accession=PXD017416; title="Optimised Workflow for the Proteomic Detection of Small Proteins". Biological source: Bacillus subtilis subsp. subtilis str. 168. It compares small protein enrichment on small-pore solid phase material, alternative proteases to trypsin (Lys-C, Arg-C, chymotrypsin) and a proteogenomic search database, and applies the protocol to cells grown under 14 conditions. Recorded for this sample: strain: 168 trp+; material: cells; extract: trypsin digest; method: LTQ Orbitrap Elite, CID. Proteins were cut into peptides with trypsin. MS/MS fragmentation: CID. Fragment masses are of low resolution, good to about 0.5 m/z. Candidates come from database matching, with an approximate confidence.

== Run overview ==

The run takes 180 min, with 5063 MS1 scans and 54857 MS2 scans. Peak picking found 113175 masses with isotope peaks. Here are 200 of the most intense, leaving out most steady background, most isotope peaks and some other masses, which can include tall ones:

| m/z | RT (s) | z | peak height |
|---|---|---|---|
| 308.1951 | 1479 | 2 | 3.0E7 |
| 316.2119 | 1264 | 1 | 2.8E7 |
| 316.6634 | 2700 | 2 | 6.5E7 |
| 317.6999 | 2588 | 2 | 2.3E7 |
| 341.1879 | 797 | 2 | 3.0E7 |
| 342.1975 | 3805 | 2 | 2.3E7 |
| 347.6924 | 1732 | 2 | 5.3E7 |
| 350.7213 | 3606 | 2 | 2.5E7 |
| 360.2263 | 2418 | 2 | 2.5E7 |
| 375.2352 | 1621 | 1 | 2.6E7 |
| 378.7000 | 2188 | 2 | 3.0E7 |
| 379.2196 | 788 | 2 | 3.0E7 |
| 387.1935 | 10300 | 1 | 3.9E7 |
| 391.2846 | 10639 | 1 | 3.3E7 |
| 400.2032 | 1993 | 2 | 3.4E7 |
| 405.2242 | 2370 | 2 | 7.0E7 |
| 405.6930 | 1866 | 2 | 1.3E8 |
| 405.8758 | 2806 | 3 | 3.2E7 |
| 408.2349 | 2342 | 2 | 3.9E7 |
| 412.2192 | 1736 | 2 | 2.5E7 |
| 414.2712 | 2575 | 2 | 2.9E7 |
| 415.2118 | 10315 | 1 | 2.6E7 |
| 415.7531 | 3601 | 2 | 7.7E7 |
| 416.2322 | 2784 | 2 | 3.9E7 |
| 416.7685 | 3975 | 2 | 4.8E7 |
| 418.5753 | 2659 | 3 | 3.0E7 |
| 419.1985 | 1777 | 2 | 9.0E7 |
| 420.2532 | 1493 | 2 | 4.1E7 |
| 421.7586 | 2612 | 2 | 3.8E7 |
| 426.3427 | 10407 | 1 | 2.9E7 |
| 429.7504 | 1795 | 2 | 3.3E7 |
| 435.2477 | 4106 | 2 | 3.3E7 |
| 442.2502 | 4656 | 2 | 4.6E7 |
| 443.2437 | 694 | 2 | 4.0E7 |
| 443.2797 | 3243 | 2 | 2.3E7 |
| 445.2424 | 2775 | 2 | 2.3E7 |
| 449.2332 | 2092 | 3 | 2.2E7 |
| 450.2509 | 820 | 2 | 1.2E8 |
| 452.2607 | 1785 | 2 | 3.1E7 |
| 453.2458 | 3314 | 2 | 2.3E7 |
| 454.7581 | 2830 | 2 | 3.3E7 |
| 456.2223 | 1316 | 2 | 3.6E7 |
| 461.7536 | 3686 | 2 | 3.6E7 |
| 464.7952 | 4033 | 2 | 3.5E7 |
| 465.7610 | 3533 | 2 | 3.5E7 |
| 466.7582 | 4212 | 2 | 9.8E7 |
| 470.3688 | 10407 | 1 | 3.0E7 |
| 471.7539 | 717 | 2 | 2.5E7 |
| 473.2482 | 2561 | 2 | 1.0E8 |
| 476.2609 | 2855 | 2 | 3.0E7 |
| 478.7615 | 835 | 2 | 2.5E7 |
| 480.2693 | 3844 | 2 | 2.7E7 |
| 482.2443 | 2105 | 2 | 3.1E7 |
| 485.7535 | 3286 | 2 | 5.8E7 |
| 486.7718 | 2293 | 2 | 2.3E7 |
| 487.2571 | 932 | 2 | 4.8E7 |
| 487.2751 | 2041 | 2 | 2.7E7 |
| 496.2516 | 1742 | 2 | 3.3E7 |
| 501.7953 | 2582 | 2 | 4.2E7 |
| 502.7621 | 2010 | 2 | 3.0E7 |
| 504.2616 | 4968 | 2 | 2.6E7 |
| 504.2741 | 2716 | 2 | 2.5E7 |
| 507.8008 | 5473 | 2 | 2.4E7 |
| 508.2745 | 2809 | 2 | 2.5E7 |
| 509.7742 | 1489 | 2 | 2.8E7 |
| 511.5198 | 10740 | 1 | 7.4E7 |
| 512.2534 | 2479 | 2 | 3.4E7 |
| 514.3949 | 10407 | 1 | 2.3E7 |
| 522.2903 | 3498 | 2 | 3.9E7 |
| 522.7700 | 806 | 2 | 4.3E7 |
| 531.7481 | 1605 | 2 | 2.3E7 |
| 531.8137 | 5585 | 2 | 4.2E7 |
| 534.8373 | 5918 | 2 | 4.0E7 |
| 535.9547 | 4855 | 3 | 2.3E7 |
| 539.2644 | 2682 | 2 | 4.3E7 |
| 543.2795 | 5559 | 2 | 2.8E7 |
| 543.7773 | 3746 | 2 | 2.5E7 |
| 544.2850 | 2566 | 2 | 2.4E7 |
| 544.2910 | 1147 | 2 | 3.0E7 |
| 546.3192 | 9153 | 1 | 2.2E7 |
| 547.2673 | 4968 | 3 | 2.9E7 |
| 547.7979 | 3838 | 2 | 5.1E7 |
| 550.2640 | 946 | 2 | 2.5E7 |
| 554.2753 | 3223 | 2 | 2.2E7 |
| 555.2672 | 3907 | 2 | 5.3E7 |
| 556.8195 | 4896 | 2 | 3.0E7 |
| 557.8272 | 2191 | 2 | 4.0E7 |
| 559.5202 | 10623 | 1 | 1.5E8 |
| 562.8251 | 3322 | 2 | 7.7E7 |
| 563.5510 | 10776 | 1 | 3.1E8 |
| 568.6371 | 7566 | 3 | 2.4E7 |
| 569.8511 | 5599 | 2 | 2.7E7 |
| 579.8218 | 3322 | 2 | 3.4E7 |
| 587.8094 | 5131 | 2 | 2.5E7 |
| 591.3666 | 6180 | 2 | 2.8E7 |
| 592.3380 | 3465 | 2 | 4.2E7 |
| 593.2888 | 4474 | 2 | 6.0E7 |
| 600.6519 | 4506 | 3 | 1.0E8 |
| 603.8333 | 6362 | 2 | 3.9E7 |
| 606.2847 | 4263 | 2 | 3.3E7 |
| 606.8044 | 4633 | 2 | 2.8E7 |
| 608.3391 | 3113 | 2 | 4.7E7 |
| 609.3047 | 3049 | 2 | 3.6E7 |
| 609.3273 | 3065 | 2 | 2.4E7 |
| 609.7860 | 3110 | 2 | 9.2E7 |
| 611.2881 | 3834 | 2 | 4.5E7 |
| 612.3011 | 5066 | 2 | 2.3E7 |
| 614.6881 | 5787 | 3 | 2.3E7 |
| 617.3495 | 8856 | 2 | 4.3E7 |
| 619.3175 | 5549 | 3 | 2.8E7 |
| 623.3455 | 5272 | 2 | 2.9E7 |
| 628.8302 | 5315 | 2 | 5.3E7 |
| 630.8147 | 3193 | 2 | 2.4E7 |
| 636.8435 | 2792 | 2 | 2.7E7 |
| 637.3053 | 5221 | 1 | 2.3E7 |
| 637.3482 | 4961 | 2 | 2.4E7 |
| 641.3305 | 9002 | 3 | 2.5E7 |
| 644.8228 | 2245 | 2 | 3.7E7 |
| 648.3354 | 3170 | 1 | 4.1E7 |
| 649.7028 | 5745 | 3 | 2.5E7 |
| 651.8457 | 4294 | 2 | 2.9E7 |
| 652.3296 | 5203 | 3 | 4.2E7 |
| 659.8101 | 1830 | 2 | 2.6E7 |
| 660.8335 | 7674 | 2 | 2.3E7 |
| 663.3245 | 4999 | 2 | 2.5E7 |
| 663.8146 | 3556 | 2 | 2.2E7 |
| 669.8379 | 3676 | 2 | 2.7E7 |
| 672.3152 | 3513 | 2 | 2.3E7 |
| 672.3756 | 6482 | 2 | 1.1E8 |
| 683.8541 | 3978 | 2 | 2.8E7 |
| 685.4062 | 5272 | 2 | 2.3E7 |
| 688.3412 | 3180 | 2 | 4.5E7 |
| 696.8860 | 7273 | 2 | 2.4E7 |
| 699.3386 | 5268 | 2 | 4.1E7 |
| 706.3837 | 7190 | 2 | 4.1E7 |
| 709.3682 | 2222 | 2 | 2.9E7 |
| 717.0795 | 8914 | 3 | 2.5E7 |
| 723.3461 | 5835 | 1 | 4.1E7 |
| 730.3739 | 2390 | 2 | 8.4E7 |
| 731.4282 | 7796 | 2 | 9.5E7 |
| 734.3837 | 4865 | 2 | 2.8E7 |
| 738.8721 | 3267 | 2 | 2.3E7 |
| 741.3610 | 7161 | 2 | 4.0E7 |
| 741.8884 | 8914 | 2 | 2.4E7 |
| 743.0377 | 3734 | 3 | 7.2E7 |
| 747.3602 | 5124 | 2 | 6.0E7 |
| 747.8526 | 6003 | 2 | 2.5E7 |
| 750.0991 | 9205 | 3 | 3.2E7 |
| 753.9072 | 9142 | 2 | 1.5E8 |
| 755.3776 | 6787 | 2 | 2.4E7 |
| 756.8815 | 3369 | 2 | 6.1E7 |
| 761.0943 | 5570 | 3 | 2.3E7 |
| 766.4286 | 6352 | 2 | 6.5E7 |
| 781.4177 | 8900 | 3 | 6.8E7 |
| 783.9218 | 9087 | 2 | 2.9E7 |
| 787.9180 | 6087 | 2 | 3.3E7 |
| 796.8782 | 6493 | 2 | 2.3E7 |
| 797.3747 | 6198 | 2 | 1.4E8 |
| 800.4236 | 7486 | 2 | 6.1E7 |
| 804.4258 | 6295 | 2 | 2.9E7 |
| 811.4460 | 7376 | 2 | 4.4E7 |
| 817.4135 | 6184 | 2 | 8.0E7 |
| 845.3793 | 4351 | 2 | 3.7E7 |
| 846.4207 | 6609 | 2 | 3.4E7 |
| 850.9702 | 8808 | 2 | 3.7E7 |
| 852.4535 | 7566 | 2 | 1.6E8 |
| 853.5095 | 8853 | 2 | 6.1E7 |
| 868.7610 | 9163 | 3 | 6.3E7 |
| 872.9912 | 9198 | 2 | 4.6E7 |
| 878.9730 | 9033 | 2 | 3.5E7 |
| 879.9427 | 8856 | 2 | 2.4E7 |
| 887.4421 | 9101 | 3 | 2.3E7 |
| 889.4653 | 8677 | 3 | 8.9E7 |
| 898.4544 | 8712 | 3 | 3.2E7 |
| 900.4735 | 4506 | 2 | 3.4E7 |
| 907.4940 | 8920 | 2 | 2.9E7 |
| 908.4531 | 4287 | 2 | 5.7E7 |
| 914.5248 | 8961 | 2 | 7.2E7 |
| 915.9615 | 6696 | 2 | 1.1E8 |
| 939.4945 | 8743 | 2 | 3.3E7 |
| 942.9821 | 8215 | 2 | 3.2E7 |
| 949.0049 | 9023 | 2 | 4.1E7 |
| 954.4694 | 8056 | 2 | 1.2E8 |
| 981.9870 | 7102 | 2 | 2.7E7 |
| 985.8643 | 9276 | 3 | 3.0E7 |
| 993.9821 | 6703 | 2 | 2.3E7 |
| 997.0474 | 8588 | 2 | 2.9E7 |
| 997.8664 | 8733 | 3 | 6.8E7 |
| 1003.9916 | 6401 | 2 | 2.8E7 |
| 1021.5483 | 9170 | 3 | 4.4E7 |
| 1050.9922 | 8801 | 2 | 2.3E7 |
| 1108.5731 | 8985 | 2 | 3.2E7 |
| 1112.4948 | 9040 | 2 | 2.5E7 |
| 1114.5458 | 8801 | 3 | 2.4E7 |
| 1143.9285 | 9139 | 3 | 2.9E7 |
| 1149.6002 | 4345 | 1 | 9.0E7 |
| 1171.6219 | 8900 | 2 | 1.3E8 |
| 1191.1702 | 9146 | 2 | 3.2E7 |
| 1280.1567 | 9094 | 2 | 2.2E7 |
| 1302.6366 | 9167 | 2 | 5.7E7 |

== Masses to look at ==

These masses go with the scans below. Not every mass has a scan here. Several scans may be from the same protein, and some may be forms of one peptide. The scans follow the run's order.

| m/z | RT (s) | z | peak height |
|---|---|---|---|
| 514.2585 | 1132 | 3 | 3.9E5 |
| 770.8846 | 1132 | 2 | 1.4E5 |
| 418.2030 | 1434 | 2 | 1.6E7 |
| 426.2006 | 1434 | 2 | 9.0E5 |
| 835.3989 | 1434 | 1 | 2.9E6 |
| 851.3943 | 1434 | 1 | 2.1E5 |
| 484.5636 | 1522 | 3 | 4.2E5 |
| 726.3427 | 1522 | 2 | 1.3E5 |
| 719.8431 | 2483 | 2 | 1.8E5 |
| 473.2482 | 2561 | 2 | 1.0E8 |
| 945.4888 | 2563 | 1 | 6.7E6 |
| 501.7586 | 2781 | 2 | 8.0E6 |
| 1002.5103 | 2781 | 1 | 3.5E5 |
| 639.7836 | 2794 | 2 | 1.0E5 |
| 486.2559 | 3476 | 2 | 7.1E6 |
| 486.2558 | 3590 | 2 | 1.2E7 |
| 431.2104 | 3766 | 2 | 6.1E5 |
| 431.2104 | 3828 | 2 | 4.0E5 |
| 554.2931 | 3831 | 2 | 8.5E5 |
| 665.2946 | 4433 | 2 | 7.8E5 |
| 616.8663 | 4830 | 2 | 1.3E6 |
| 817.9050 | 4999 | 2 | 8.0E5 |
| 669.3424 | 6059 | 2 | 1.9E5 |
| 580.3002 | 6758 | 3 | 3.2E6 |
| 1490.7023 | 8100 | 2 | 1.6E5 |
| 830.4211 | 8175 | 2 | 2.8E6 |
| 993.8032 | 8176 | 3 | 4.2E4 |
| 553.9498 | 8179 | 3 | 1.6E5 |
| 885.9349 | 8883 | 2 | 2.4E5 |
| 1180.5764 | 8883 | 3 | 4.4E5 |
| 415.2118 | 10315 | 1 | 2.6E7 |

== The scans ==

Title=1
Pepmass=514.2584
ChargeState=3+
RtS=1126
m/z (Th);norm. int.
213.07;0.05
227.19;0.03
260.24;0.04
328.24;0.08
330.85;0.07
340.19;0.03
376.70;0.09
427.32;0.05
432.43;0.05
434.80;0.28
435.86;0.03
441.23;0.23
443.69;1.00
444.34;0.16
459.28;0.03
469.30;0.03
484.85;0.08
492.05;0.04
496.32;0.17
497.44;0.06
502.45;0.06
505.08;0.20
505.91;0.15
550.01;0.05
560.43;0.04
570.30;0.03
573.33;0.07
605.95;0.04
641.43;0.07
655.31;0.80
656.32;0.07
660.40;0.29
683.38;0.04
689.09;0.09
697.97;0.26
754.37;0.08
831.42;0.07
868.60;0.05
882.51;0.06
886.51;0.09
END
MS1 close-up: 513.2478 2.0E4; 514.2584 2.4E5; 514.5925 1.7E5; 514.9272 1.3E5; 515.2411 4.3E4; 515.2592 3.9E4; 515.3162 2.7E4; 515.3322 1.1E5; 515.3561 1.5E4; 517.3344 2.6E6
Rank 1: KQGEPDPESNQALK
Probability: 0.99
Interpreted peaks:
y8^2+ 443.69
b6 655.31
y6 660.40
y8-18^2+ 434.80
b13^2+ or y13-18^2+ 697.97
b8^2+ 441.23
y8 886.51
b7^2+ 376.70
b13-18^2+ 689.09
b9^2+ 484.85
b6^2+ 328.24
b6 isotope 656.32
b12^2+ 641.43
y6^2+ 330.85
y5 573.33
y10^2+ 550.01
y2 260.24
y4 459.28

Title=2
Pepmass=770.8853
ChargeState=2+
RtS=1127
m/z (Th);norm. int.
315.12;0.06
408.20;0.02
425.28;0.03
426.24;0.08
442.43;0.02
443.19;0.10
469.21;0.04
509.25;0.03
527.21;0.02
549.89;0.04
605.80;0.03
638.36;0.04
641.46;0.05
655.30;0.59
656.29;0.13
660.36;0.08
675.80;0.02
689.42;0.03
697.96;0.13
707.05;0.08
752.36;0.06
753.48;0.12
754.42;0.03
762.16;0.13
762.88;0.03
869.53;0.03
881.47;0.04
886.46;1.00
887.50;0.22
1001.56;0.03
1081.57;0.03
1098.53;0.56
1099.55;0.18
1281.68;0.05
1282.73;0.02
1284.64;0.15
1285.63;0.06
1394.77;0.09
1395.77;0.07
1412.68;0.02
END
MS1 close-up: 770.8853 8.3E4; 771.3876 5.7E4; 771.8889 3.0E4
Same neutral mass as scan 1, at another charge and at about the same time. Recurring here: scan 1's b6, y6, y8 and y10^2+.
Rank 1: KQGEPDPESNQALK
Probability: 0.99
Interpreted peaks:
y8 886.46
b6 655.30
y10 1098.53
y8 isotope 887.50
y10 isotope 1099.55
y12 1284.64
prec-18^2+ 762.16
b6 isotope 656.29
b13^2+ or y13-18^2+ 697.96
b4 443.19
b13 1394.77
y13^2+ 707.05
y6 660.36
b4-17 426.24
b13 isotope 1395.77
b7 752.36
y12 isotope 1285.63
b12 1281.68
b8 881.47
y10^2+ 549.89
b6-17 638.36
b4-18 425.28
y9 1001.56
y10-17 1081.57
y8-17 869.53
y13 1412.68
b12 isotope 1282.73

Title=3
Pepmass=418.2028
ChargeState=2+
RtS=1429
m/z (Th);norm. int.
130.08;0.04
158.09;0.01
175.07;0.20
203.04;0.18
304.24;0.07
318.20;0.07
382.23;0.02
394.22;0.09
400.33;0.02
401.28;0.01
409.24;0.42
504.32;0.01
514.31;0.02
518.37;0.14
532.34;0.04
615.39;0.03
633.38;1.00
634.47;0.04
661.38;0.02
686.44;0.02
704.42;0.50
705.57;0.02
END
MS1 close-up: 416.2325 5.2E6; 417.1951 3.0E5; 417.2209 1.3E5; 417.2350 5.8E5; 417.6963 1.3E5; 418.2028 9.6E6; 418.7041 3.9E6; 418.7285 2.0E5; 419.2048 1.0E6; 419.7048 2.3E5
Rank 1: MADTLER
Probability: 0.99
Interpreted peaks:
y5 633.38
y6 704.42
prec-18^2+ 409.24
a2 or y1 175.07
b2 203.04
y4 518.37
b3 318.20
y2 304.24
y5 isotope 634.47
b5 532.34
y5-18 615.39
b6 661.38
y6 isotope 705.57
y6-18 686.44
b5-18 514.31

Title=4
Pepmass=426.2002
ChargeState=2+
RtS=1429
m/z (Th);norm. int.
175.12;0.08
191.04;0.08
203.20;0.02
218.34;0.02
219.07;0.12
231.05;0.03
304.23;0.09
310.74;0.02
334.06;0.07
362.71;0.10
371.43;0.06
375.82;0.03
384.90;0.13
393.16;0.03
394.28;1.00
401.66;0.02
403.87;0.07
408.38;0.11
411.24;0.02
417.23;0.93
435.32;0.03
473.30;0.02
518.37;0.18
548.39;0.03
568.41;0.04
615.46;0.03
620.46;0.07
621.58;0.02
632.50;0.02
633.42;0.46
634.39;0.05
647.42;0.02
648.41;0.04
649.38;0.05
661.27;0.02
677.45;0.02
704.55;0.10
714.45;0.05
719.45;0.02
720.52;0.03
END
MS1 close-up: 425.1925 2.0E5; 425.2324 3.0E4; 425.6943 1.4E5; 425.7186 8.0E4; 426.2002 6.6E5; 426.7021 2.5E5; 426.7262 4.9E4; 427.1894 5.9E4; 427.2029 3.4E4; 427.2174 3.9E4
Compared with scan 3, this peptide measures about 15.99 Da heavier. The peaks in common include that scan's y2, y4, y5 and y6. Moved by the same mass: scan 3's b2 to 219.07, b3 to 334.06, b5 to 548.39, b6 to 677.45.
Rank 1: M[+15.9949]ADTLER
Probability: 0.99
Interpreted peaks:
y5 633.42
y4 518.37
b2 219.07
y6 704.55
y2 304.23
y1 175.12
a2 191.04
b3 334.06
y5 isotope 634.39
b5 548.39
b4 435.32
b6 677.45

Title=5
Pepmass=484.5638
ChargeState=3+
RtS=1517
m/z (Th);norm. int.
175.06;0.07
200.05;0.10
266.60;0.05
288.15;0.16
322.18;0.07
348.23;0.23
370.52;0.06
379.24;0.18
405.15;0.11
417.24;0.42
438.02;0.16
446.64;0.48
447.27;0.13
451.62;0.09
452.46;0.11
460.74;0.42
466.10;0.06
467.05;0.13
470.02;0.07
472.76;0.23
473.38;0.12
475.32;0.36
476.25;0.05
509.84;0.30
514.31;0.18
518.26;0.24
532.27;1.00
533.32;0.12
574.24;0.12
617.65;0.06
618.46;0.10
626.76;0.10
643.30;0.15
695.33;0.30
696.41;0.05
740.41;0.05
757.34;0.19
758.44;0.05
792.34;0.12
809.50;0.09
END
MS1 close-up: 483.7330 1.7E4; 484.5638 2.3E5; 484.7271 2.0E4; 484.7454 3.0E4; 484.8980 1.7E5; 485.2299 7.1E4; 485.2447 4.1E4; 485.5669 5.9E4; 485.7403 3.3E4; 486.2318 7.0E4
Rank 1: AKGGAEENYDELR
Probability: 0.99
Interpreted peaks:
y4 532.27
b9^2+ 460.74
y3 417.24
y5 695.33
b10^2+ 518.26
y5^2+ 348.23
b8 757.34
b8^2+ 379.24
b6 514.31
y2 288.15
b7 643.30
y6-17 792.34
y4 isotope 533.32
b11-17^2+ or b11-18^2+ 574.24
y6^2+ 405.15
y11^2+ 626.76
b2 200.05
y6 809.50
y7^2+ 470.02
b7^2+ 322.18
y1 175.06
y5 isotope 696.41
y4^2+ 266.60
b8-17 740.41
b8 isotope 758.44

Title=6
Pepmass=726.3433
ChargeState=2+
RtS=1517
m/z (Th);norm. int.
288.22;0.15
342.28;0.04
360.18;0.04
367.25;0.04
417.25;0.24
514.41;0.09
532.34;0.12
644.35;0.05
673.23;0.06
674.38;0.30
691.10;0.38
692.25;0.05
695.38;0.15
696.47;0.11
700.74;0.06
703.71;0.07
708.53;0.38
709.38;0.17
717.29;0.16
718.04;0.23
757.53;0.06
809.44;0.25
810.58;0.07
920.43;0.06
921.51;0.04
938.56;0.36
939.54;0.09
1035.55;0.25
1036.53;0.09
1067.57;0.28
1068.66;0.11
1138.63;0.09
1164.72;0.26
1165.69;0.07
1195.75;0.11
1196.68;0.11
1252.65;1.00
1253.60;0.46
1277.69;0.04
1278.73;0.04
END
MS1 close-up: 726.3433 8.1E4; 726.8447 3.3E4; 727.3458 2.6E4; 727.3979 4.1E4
The same neutral mass as scan 5, at another charge and at about the same time. The peaks in common include that scan's b6, b8, y2, y3, y4, y5 and y6.
Rank 1: AKGGAEENYDELR
Probability: 0.99
Interpreted peaks:
y11 1252.65
y11 isotope 1253.60
y12^2+ 691.10
y7 938.56
y8 1067.57
b11 1164.72
b10 1035.55
y6 809.44
y3 417.25
prec-18^2+ 717.29
y2 288.22
y5 695.38
y4 532.34
y8 isotope 1068.66
y10 1195.75
y7 isotope 939.54
b6 514.41
b10 isotope 1036.53
y9 1138.63
b11 isotope 1165.69
y6 isotope 810.58
b8 757.53
b12 1277.69
b5-18 367.25
b12 isotope 1278.73

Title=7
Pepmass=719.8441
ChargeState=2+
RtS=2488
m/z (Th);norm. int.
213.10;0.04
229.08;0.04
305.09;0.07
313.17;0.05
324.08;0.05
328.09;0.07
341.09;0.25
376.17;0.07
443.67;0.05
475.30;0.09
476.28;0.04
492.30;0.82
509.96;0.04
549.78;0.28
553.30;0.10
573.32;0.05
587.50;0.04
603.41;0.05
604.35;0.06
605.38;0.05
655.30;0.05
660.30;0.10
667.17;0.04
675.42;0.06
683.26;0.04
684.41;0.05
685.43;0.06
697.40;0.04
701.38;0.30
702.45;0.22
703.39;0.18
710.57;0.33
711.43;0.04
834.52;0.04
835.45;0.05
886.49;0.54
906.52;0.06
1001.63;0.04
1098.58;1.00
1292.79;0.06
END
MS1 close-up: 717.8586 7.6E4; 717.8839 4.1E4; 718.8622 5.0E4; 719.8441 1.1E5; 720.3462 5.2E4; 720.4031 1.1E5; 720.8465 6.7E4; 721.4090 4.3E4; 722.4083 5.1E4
Compared with scan 1, the neutral mass is about 102.08 Da lighter. The peaks in common include scan 1's y5, y6, y8, y8^2+ and y10^2+. Shifted by that mass: that scan's b6 to 553.30 (b5 here).
Rank 1: [+26.0157]-QGEPDPESNQALK
Probability: 0.80
Other possibilities: another sequence or form, probability 0.20
Interpreted peaks:
y10 1098.58
y9-18^2+ 492.30
y8 886.49
prec-18^2+ 710.57
y10^2+ 549.78
b3 341.09
y6 660.30
b5 553.30
b12 1292.79
b3-17 324.08
y8^2+ 443.67
y5 573.32
y9 1001.63

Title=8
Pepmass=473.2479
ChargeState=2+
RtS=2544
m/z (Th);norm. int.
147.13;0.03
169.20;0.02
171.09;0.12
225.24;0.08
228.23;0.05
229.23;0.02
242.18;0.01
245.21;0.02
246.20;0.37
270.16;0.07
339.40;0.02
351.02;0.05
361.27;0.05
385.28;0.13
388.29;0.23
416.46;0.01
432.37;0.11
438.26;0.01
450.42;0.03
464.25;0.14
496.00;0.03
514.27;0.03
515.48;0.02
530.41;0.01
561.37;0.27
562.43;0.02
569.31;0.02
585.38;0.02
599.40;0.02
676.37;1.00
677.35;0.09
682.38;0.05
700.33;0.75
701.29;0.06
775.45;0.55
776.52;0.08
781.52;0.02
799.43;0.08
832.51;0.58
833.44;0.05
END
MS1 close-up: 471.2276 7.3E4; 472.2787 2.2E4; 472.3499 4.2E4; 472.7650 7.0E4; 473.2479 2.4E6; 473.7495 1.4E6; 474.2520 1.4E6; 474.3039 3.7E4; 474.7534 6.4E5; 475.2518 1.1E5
Rank 1: LGVDEADVK
Probability: 0.99
Interpreted peaks:
y6 676.37
b7 700.33
y8 832.51
y7 775.45
y2 246.20
y5 561.37
y7^2+ 388.29
prec-18^2+ 464.25
b4 385.28
b2 171.09
y4 432.37
y6 isotope 677.35
y7 isotope 776.52
b8 799.43
b3 270.16
b7 isotope 701.29
b7-18 682.38
y3 361.27
y2-18 228.23
y8 isotope 833.44
y1 147.13
b5 514.27
b6 585.38
y5 isotope 562.43

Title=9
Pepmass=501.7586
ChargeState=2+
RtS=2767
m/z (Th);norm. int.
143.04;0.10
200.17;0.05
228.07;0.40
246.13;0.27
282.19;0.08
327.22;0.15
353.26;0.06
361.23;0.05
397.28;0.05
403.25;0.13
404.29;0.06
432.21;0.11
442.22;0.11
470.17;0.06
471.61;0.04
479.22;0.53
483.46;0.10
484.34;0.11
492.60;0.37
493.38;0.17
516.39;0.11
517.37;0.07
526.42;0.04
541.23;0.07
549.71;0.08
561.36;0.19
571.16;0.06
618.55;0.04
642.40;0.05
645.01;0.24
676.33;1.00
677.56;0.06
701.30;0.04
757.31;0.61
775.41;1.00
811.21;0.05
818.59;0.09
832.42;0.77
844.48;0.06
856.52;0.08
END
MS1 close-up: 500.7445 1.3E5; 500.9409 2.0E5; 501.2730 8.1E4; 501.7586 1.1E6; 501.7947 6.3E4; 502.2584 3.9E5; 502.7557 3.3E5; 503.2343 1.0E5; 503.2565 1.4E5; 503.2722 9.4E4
Relative to scan 8, this peptide measures about 57.02 Da heavier. Recurring here: scan 8's y2, y3, y4, y5, y6, y7 and y8. Shifted by that mass: that scan's b2 to 228.07, b3 to 327.22, b4 to 442.22, b5 to 571.16, b6 to 642.40.
Rank 1: [+57.0215]-LGVDEADVK
Probability: 0.85
Other possibilities: another sequence or form, probability 0.15
Interpreted peaks:
y7 775.41
y6 676.33
y8 832.42
b7 757.31
b2 228.07
prec-18^2+ 492.60
y2 246.13
y5 561.36
b3 327.22
y4 432.21
b4 442.22
a1 143.04
b8 856.52
b5 571.16
a2 200.17
b6 642.40
y3 361.23

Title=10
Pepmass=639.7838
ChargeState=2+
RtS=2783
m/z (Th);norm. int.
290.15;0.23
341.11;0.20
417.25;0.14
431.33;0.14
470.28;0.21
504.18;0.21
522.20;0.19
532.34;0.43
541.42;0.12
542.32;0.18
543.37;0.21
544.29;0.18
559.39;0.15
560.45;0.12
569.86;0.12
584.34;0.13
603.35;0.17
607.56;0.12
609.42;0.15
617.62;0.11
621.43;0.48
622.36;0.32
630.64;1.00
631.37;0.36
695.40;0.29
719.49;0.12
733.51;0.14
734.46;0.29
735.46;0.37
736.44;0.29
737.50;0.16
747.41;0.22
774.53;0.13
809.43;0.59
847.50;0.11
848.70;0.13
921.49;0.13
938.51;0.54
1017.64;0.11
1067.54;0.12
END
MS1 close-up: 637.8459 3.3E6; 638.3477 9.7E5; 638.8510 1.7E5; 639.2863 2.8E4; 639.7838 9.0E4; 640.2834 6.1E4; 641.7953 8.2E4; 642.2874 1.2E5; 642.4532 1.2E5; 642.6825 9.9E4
Relative to scan 5, this peptide measures about 173.12 Da lighter. The peaks in common include scan 5's y3, y4, y5 and y6. Moved by the same mass: scan 5's b6 to 341.11 (b4 here), b7 to 470.28 (b5 here), b8 to 584.34 (b6 here).
Rank 1: [+26.0157]-GGAEENYDELR
Probability: 0.85
Other possibilities: another sequence or form, probability 0.15
Interpreted peaks:
prec-18^2+ 630.64
y6 809.43
y7 938.51
y4 532.34
y5 695.40
b7 747.41
b5 470.28
b4 341.11
y3 417.25
b6 584.34
y7-17 921.49
y8 1067.54
y9^2+ 569.86

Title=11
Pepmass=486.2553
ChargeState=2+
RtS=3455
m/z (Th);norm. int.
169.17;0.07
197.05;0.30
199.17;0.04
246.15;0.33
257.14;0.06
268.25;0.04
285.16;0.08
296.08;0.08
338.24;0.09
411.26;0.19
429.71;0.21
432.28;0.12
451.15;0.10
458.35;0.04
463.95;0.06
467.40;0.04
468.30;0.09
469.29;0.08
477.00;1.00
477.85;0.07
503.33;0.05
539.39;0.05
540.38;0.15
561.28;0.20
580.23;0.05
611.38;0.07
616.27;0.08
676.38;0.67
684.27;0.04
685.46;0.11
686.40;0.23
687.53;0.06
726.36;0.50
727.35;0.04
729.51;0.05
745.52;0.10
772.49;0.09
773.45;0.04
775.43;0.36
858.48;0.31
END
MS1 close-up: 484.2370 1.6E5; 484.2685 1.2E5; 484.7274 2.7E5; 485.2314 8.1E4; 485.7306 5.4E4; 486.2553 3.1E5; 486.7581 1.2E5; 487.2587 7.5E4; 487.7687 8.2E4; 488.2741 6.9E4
Rank 1: no confident match

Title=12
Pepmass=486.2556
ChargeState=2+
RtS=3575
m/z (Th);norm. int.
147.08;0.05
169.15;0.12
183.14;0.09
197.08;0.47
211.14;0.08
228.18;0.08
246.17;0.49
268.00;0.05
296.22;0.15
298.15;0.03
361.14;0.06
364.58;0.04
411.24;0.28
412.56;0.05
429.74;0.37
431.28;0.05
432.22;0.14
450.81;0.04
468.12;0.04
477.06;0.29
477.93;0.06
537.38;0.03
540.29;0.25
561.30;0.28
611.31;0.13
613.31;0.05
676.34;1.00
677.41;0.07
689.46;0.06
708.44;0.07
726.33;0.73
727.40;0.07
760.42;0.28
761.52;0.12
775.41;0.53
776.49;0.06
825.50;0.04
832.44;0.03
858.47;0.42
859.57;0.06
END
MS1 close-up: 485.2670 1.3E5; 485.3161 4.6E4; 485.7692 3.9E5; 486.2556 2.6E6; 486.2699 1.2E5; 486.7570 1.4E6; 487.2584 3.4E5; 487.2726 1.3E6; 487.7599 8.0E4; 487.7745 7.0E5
Relative to scan 8, this peptide measures about 26.02 Da heavier. Recurring here: that scan's y1, y2, y3, y4, y5, y6, y7 and y8. Shifted by that mass: that scan's b2 to 197.08, b3 to 296.22, b4 to 411.24, b5 to 540.29, b6 to 611.31.
Rank 1: [+26.0157]-LGVDEADVK
Probability: 0.80
Other possibilities: another sequence or form, probability 0.20
Interpreted peaks:
y6 676.34
b7 726.33
y7 775.41
y2 246.17
b2 197.08
prec-18^2+ 477.06
b4 411.24
y5 561.30
b5 540.29
b3 296.22
y4 432.22
b6 611.31
a2 169.15
y2-18 228.18
b7 isotope 727.40
y6 isotope 677.41
b7-18 708.44
y3 361.14
y7 isotope 776.49
y1 147.08
b8 825.50
y8 832.44

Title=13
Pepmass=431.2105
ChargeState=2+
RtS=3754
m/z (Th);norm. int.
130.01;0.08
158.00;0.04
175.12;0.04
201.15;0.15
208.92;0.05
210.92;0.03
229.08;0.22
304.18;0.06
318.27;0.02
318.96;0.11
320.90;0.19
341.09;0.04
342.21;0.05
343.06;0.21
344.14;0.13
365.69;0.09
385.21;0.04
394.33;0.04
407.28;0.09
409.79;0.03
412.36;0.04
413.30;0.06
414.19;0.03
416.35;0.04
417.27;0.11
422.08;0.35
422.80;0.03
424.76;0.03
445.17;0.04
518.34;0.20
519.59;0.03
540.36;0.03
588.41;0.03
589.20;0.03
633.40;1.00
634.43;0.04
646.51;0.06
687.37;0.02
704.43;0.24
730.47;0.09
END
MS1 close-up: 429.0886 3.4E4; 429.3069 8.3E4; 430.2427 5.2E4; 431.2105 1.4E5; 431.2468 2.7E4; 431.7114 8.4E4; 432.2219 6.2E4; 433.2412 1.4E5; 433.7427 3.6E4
Compared with scan 3, the neutral mass is about 26.02 Da heavier. The peaks in common include that scan's y2, y4, y5 and y6. Moved by the same mass: that scan's b2 to 229.08, b3 to 344.14.
Rank 1: [+26.0157]-MADTLER
Probability: 0.80
Other possibilities: another sequence or form, probability 0.20
Interpreted peaks:
y5 633.40
prec-18^2+ 422.08
y6 704.43
b2 229.08
y4 518.34
a2 201.15
b3 344.14
y3 417.27
a1 130.01
y2 304.18
y5 isotope 634.43
y1 175.12
b4 445.17
b1 158.00
b5-18 540.36

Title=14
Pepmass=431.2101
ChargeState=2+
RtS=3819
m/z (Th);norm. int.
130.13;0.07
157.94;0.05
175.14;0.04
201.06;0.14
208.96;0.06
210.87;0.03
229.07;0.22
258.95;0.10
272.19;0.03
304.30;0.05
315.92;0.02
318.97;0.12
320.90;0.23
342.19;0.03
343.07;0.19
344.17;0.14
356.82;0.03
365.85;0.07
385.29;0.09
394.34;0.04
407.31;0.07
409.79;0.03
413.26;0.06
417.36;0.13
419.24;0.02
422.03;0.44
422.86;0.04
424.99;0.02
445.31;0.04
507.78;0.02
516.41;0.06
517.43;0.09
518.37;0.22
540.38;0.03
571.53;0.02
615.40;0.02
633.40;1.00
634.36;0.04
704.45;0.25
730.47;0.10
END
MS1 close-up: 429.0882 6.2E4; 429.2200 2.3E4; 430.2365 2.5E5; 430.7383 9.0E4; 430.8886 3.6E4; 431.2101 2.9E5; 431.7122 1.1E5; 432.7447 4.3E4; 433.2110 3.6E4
Compared with scan 3, the neutral mass is about 26.01 Da heavier. Recurring here: scan 3's y2, y4, y5 and y6. Shifted by that mass: that scan's b2 to 229.07, b3 to 344.17.
Rank 1: [+26.0157]-MADTLER
Probability: 0.85
Other possibilities: another sequence or form, probability 0.15
Interpreted peaks:
y5 633.40
prec-18^2+ 422.03
y6 704.45
y4 518.37
b2 229.07
b3 344.17
a2 201.06
y3 417.36
a1 130.13
y2 304.30
y5 isotope 634.36
b4 445.31
y1 175.14
b5-18 540.38
y5-18 615.40

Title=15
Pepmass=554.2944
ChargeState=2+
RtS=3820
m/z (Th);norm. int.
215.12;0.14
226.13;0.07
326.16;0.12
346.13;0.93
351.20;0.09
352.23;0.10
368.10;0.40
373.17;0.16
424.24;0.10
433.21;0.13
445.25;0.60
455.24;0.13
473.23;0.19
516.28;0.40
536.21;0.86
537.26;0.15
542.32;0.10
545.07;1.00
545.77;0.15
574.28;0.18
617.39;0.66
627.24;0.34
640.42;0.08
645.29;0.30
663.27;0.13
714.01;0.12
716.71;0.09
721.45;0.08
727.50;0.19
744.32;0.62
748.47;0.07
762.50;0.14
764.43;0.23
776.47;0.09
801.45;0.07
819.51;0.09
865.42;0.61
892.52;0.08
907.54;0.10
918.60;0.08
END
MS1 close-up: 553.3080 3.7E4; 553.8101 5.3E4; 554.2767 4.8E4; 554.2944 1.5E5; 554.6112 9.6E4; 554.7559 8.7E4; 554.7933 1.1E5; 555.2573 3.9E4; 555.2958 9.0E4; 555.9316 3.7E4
Rank 1: EITFTAVGNR
Probability: 0.99
Interpreted peaks:
prec-18^2+ 545.07
y3 346.13
y6 617.39
b7-18 744.32
y8 865.42
y4 445.25
y5 516.28
b6-18 645.29
y7 764.43
b4-18 473.23
b5-18 574.28
b7 762.50
a2 215.12
b6 663.27
y8^2+ 433.21
b3-18 326.16
y8-18^2+ 424.24
b8 819.51
b8-18 801.45
b2-17 226.13

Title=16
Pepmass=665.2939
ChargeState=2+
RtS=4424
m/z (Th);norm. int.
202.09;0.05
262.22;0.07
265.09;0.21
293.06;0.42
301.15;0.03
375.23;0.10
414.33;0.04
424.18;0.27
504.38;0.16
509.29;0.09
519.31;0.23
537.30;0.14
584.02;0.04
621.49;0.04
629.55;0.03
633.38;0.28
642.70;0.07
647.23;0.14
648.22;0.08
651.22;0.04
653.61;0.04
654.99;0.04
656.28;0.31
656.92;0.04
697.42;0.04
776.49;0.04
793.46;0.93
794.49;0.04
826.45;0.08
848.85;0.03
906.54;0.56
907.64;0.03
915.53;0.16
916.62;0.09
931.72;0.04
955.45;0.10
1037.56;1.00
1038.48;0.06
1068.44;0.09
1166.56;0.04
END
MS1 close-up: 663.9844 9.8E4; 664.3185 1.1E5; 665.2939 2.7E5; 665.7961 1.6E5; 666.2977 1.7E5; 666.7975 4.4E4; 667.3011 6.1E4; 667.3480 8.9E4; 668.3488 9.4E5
Rank 1: YEMLC[+57.0215]EELSR
Probability: 0.99
Interpreted peaks:
y8 1037.56
y6 793.46
y7 906.54
b2 293.06
prec-18^2+ 656.28
y5 633.38
b3 424.18
b4-18 519.31
a2 265.09
y4 504.38
b4 537.30
y3 375.23
b7 955.45
b8 1068.44
a4 509.29
b6 826.45
y2 262.22
y8 isotope 1038.48
y6-17 776.49
b5 697.42
y6 isotope 794.49
y9 1166.56
y9^2+ 584.02
y7 isotope 907.64

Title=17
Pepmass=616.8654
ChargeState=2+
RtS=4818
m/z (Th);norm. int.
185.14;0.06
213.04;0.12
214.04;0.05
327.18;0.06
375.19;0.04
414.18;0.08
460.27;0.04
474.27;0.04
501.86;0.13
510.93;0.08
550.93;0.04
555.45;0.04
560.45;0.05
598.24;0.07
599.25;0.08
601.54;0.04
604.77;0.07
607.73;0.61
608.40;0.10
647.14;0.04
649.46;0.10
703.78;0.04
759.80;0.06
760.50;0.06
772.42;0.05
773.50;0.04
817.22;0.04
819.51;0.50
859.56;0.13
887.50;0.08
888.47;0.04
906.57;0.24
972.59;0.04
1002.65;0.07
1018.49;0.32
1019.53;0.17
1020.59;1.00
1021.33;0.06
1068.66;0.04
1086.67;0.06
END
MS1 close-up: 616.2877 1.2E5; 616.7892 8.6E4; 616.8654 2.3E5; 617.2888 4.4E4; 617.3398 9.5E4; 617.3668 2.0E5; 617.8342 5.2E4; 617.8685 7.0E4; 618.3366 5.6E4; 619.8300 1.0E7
Rank 1: IVNSPTFTIIK
Probability: 0.99
Interpreted peaks:
y9 1020.59
prec-18^2+ 607.73
y7 819.51
y8 906.57
y9-18^2+ 501.86
b2 213.04
b4 414.18
y9^2+ 510.93
y9-18 1002.65
b10 1086.67
b3 327.18
a2 185.14
y10^2+ 560.45
y4 474.27
b10-18 1068.66

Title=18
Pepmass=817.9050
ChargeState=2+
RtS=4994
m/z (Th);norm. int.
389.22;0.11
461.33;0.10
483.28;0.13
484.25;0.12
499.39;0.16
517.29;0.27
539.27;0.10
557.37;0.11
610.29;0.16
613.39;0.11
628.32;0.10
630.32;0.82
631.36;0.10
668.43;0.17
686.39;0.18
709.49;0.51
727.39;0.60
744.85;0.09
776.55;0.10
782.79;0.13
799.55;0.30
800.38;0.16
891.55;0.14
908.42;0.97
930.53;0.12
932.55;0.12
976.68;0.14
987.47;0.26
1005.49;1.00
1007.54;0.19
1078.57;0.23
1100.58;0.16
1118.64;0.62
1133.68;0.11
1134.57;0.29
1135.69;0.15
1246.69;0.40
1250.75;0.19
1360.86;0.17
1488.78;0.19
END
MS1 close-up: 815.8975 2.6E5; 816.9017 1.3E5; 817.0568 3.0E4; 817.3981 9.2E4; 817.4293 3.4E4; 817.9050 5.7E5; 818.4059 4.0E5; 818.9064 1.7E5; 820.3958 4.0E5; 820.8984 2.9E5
Rank 1: IATVGDAVN[+0.9840]YIQNQQ
Probability: 0.98
Interpreted peaks:
b10 1005.49
y7 908.42
y5 630.32
b11 1118.64
b8 727.39
b8-18 709.49
b12 1246.69
y4 517.29
b10-18 987.47
y9 1078.57
b14 1488.78
y8 1007.54
y11 1250.75
b13 1360.86
b11-18 1100.58
b7-18 610.29
b6 557.37
y3 389.22
y5-17 613.39
y5 isotope 631.36
b6-18 539.27
b7 628.32

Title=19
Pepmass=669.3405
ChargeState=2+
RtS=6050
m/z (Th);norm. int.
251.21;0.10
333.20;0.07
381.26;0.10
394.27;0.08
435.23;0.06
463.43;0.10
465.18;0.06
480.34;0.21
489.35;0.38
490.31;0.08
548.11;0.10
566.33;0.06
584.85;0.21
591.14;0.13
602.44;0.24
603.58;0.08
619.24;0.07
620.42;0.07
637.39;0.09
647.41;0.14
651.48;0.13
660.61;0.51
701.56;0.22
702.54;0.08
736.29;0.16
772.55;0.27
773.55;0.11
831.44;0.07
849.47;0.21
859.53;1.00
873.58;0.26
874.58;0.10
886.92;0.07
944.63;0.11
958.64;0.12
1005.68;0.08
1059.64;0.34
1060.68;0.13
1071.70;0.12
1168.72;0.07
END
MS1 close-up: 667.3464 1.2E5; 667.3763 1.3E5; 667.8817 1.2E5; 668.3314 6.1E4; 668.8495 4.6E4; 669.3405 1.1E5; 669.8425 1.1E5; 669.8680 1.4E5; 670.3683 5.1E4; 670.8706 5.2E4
Rank 1: MFDATAVIGVEGK
Probability: 0.99
Interpreted peaks:
prec-18^2+ 660.61
y5 489.35
y11 1059.64
y8 772.55
y9 873.58
y6 602.44
y7 701.56
b8 849.47
b7 736.29
y11 isotope 1060.68
y8 isotope 773.55
y10 944.63
y9 isotope 874.58
a2 251.21
b6 637.39
y6 isotope 603.58
y5 isotope 490.31
b3 394.27
y7 isotope 702.54
b10 1005.68
y3 333.20
b6-18 619.24
b8-18 831.44
b4 465.18
b5 566.33

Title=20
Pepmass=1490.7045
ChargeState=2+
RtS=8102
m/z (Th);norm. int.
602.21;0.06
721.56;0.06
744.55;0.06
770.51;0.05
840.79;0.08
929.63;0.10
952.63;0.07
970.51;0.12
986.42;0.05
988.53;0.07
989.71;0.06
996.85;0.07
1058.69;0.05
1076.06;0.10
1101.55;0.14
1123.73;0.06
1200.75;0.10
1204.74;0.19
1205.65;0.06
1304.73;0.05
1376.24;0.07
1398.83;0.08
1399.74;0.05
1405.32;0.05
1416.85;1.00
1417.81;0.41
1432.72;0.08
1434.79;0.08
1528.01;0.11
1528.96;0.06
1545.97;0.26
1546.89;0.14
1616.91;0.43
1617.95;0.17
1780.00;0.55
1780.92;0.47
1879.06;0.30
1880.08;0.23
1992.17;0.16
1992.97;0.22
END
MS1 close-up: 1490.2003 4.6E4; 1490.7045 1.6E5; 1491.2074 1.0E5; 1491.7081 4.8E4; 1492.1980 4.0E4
Rank 1: DILEEDDSAIVYAEPDQFHAVQEAFK at M+1
Probability: 0.90
Interpreted peaks:
y12 1416.85
y15 1780.00
y15 isotope 1780.92
y14 1616.91
y12 isotope 1417.81
y16 1879.06
y13 1545.97
y16 isotope 1880.08
y17 isotope 1992.97
y10 1204.74
y14 isotope 1617.95
y17 1992.17
y13 isotope 1546.89
b10 1101.55
b9-18 970.51
y8 929.63
b11 1200.75
b13 1434.79
y25^2+ 1432.72
y12-18 1398.83
y24^2+ 1376.24
y17^2+ 996.85
b9 988.53
y6 721.56
y10 isotope 1205.65
y9-18 1058.69

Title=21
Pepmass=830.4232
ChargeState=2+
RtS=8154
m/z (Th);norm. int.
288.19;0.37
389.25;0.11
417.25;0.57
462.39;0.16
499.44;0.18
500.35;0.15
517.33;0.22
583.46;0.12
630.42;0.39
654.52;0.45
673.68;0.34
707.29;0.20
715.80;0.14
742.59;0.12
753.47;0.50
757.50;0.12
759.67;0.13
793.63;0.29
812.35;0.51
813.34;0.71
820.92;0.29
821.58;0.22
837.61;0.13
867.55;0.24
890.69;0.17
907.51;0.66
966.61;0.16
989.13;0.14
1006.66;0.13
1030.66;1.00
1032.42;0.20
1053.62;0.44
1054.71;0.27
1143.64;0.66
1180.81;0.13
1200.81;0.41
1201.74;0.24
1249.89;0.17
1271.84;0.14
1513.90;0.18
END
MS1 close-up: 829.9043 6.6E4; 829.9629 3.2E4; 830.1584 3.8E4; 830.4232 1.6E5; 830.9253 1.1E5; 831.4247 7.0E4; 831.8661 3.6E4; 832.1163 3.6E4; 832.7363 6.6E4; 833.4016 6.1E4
Against scan 18, this peptide measures about 25.04 Da heavier. The peaks in common include scan 18's y3, y4 and y5. Shifted by that mass: that scan's b10 to 1030.66, b11 to 1143.64, b12 to 1271.84, b14 to 1513.90.
Rank 1: [+26.0157]-IATVGDAVNYIQNQQ
Probability: 0.85
Other possibilities: another sequence or form, probability 0.15
Interpreted peaks:
b10 1030.66
y7 907.51
b11 1143.64
b8 753.47
b7 654.52
y5 630.42
y6 793.63
b9 867.55
y4 517.33
prec-18^2+ 821.58
b14 1513.90
b12 1271.84
y8 1006.66
b6 583.46
y3 389.25

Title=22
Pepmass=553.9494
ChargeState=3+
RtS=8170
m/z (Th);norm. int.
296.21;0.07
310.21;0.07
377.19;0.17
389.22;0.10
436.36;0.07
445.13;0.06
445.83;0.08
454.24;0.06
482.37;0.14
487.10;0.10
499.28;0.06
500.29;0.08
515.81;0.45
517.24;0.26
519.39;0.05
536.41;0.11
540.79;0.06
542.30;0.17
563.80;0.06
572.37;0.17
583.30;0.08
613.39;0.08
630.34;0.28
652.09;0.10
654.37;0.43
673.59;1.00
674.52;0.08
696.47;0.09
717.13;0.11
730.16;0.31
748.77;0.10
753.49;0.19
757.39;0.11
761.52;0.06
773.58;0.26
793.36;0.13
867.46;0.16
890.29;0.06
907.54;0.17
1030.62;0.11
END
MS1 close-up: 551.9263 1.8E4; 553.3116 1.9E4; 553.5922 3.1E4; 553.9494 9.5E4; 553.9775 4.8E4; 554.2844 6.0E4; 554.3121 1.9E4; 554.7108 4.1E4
The same neutral mass as scan 21, in a different charge state and at about the same time. Shared peaks include scan 21's b8, b9, b10, y3, y4, y5, y6 and y7.
Rank 1: [+26.0157]-IATVGDAVNYIQNQQ
Probability: 0.75
Other possibilities: another sequence or form, probability 0.25
Interpreted peaks:
b10^2+ 515.81
b7 654.37
y5 630.34
y4 517.24
b8 753.49
y7 907.54
b11^2+ 572.37
b8^2+ 377.19
b9 867.46
y6 793.36
b14^2+ 757.39
b10 1030.62
y3 389.22
b6 583.30
y5-17 613.39
y4-17 500.29
y4-18 499.28

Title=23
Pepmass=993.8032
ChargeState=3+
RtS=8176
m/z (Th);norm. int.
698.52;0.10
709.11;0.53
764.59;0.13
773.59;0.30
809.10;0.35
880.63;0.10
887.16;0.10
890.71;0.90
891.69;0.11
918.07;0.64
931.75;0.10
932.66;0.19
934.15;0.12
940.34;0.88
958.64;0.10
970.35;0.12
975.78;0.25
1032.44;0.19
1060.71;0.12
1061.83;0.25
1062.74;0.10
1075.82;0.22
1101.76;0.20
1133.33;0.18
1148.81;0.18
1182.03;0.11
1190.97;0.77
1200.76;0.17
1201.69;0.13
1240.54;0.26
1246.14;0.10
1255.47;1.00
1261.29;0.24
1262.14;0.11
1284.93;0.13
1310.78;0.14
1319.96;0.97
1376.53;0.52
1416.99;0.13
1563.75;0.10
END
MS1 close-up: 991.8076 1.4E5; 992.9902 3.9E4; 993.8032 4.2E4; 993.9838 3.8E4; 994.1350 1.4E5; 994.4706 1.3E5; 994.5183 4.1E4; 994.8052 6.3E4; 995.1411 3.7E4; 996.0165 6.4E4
Rank 1: DILEEDDSAIVYAEPDQFHAVQEAFK
Probability: 0.90
Interpreted peaks:
y22^2+ 1255.47
y11 or y23^2+ 1319.96
y15^2+ 890.71
y16^2+ 940.34
y21^2+ 1190.97
y24^3+ 918.07
b13-18^2+ or y12^2+ 709.11
y24^2+ 1376.53
y14^2+ 809.10
y13^2+ or b14-18^2+ 773.59
y19^2+ 1075.82
b10 1101.76
y18^2+ 1032.44
y20^2+ 1133.33
b11 1200.76
y13-18^2+ 764.59
b11 isotope 1201.69
y12 1416.99
b14 1563.75

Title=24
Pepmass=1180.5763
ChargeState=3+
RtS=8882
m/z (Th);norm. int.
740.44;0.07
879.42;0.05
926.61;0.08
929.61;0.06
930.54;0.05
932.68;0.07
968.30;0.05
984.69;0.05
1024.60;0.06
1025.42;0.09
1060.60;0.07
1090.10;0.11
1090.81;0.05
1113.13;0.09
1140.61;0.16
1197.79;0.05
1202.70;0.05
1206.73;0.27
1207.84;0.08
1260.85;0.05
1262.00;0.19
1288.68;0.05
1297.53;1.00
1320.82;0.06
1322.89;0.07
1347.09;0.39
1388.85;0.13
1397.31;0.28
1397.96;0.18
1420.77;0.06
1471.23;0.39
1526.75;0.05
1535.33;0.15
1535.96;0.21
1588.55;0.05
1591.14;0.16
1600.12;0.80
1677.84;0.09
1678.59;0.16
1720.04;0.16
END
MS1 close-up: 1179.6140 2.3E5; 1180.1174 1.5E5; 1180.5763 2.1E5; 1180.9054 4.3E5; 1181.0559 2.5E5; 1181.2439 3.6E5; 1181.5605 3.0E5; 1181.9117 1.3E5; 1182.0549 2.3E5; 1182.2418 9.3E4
Rank 1: NAGVEEFTVAELTMLAQSEVTLPDDAKEQFEK
Probability: 0.99
Interpreted peaks:
y23^2+ 1297.53
y28^2+ 1600.12
y24^2+ 1347.09
y26^2+ 1471.23
y25^2+ 1397.31
y10 1206.73
y22^2+ 1262.00
y28-18^2+ or y28-17^2+ 1591.14
y20^2+ 1140.61
y27^2+ 1535.33
y19^2+ 1090.10
y30^2+ 1677.84
y30-18^3+ 1113.13
y10 isotope 1207.84
y16^2+ 932.68
b20^2+ 1060.60
y12 1420.77
y18^2+ 1024.60
b12 1260.85
y17^2+ 968.30
y7 879.42

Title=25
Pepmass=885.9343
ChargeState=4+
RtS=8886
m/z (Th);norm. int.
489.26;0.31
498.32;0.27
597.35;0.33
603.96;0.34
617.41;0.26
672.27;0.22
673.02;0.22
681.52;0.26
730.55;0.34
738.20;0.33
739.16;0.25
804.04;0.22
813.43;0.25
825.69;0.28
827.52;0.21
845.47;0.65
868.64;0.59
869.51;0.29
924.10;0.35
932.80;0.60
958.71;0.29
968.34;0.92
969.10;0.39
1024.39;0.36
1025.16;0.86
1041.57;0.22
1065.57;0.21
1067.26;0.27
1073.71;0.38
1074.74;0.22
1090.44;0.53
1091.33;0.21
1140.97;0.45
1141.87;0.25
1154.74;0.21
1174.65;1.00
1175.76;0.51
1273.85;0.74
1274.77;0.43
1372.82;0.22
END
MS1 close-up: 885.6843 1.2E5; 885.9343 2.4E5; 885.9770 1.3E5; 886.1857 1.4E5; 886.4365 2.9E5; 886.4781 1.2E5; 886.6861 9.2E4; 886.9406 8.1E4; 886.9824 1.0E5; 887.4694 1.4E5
Rank 1: NAGVEEFTVAELTMLAQSEVTLPDDAKEQFEK at M+1
Probability: 0.75
Other possibilities: NAGVEEFTVAELTMLAQ[+0.9840]SEVTLPDDAKEQFEK, probability 0.05; NAGVEEFTVAELTMLAQSEVTLPDDAKEQ[+0.9840]FEK, probability 0.05; another sequence or form, probability 0.15
Interpreted peaks for the first candidate:
y17^2+ 968.34
b24^2+ 1273.85
y16^2+ 932.80
y15^2+ 868.64
y19^2+ 1090.44
y20^2+ 1140.97
y18^2+ 1024.39
y10^2+ 603.96
y28^3+ 1067.26
b13^2+ 681.52

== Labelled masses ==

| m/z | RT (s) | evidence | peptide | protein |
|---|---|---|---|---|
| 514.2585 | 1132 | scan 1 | KQGEPDPESNQALK | yeeI |
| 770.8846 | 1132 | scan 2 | KQGEPDPESNQALK | yeeI |
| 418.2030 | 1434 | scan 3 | MADTLER | acpA |
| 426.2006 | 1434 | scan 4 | M[+15.9949]ADTLER | acpA |
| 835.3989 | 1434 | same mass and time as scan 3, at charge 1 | MADTLER | acpA |
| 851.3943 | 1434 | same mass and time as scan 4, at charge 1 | M[+15.9949]ADTLER | acpA |
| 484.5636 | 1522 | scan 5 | AKGGAEENYDELR | yeeI |
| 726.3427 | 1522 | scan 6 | AKGGAEENYDELR | yeeI |
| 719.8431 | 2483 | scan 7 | [+26.0157]-QGEPDPESNQALK (uncertain) | yeeI, if the peptide is right |
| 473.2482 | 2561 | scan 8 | LGVDEADVK | acpA |
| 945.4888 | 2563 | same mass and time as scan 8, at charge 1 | LGVDEADVK | acpA |
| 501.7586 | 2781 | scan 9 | [+57.0215]-LGVDEADVK | acpA |
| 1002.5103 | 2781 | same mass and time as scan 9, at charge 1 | [+57.0215]-LGVDEADVK | acpA |
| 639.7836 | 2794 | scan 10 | [+26.0157]-GGAEENYDELR | yeeI |
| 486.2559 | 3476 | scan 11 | unassigned | - |
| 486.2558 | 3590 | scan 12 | [+26.0157]-LGVDEADVK (uncertain) | acpA, if the peptide is right |
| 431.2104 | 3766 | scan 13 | [+26.0157]-MADTLER (uncertain) | acpA, if the peptide is right |
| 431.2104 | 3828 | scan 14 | [+26.0157]-MADTLER | acpA |
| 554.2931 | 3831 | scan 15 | EITFTAVGNR | tsaE |
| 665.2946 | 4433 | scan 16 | YEMLC[+57.0215]EELSR | tsaE |
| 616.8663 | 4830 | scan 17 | IVNSPTFTIIK | tsaE |
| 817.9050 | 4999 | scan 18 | IATVGDAVN[+0.9840]YIQNQQ | acpA |
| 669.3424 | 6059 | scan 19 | MFDATAVIGVEGK | yeeI |
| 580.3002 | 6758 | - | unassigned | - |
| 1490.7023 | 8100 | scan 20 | DILEEDDSAIVYAEPDQFHAVQEAFK at M+1 | yeeI |
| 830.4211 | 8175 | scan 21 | [+26.0157]-IATVGDAVNYIQNQQ | acpA |
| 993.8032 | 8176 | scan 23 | DILEEDDSAIVYAEPDQFHAVQEAFK | yeeI |
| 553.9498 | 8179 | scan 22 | [+26.0157]-IATVGDAVNYIQNQQ (uncertain) | acpA, if the peptide is right |
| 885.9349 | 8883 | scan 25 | NAGVEEFTVAELTMLAQSEVTLPDDAKEQFEK at M+1 (uncertain) | yeeI |
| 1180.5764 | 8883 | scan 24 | NAGVEEFTVAELTMLAQSEVTLPDDAKEQFEK | yeeI |
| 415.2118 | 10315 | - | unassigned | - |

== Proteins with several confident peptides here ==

- Scans 1, 2, 5, 6, 10, 19, 20, 23, 24 and 25: 6 peptides of Probable transcriptional regulatory protein YeeI (yeeI, O31509). These scans cover residues 35-48, 71-83, 130-142 and 160-217 of its 239 residues. Scan 7 may belong here too.
- Scans 3, 4, 8, 9, 14, 18 and 21: 3 peptides of Acyl carrier protein (acpA, P80643). These scans cover residues 1-7, 16-24 and 63-77 of its 77 residues. Scans 12, 13 and 22 may belong here too.
- Scans 15, 16 and 17: 3 peptides of tRNA threonylcarbamoyladenosine biosynthesis protein TsaE (tsaE, O05515). These scans cover residues 57-67 and 133-152 of its 158 residues.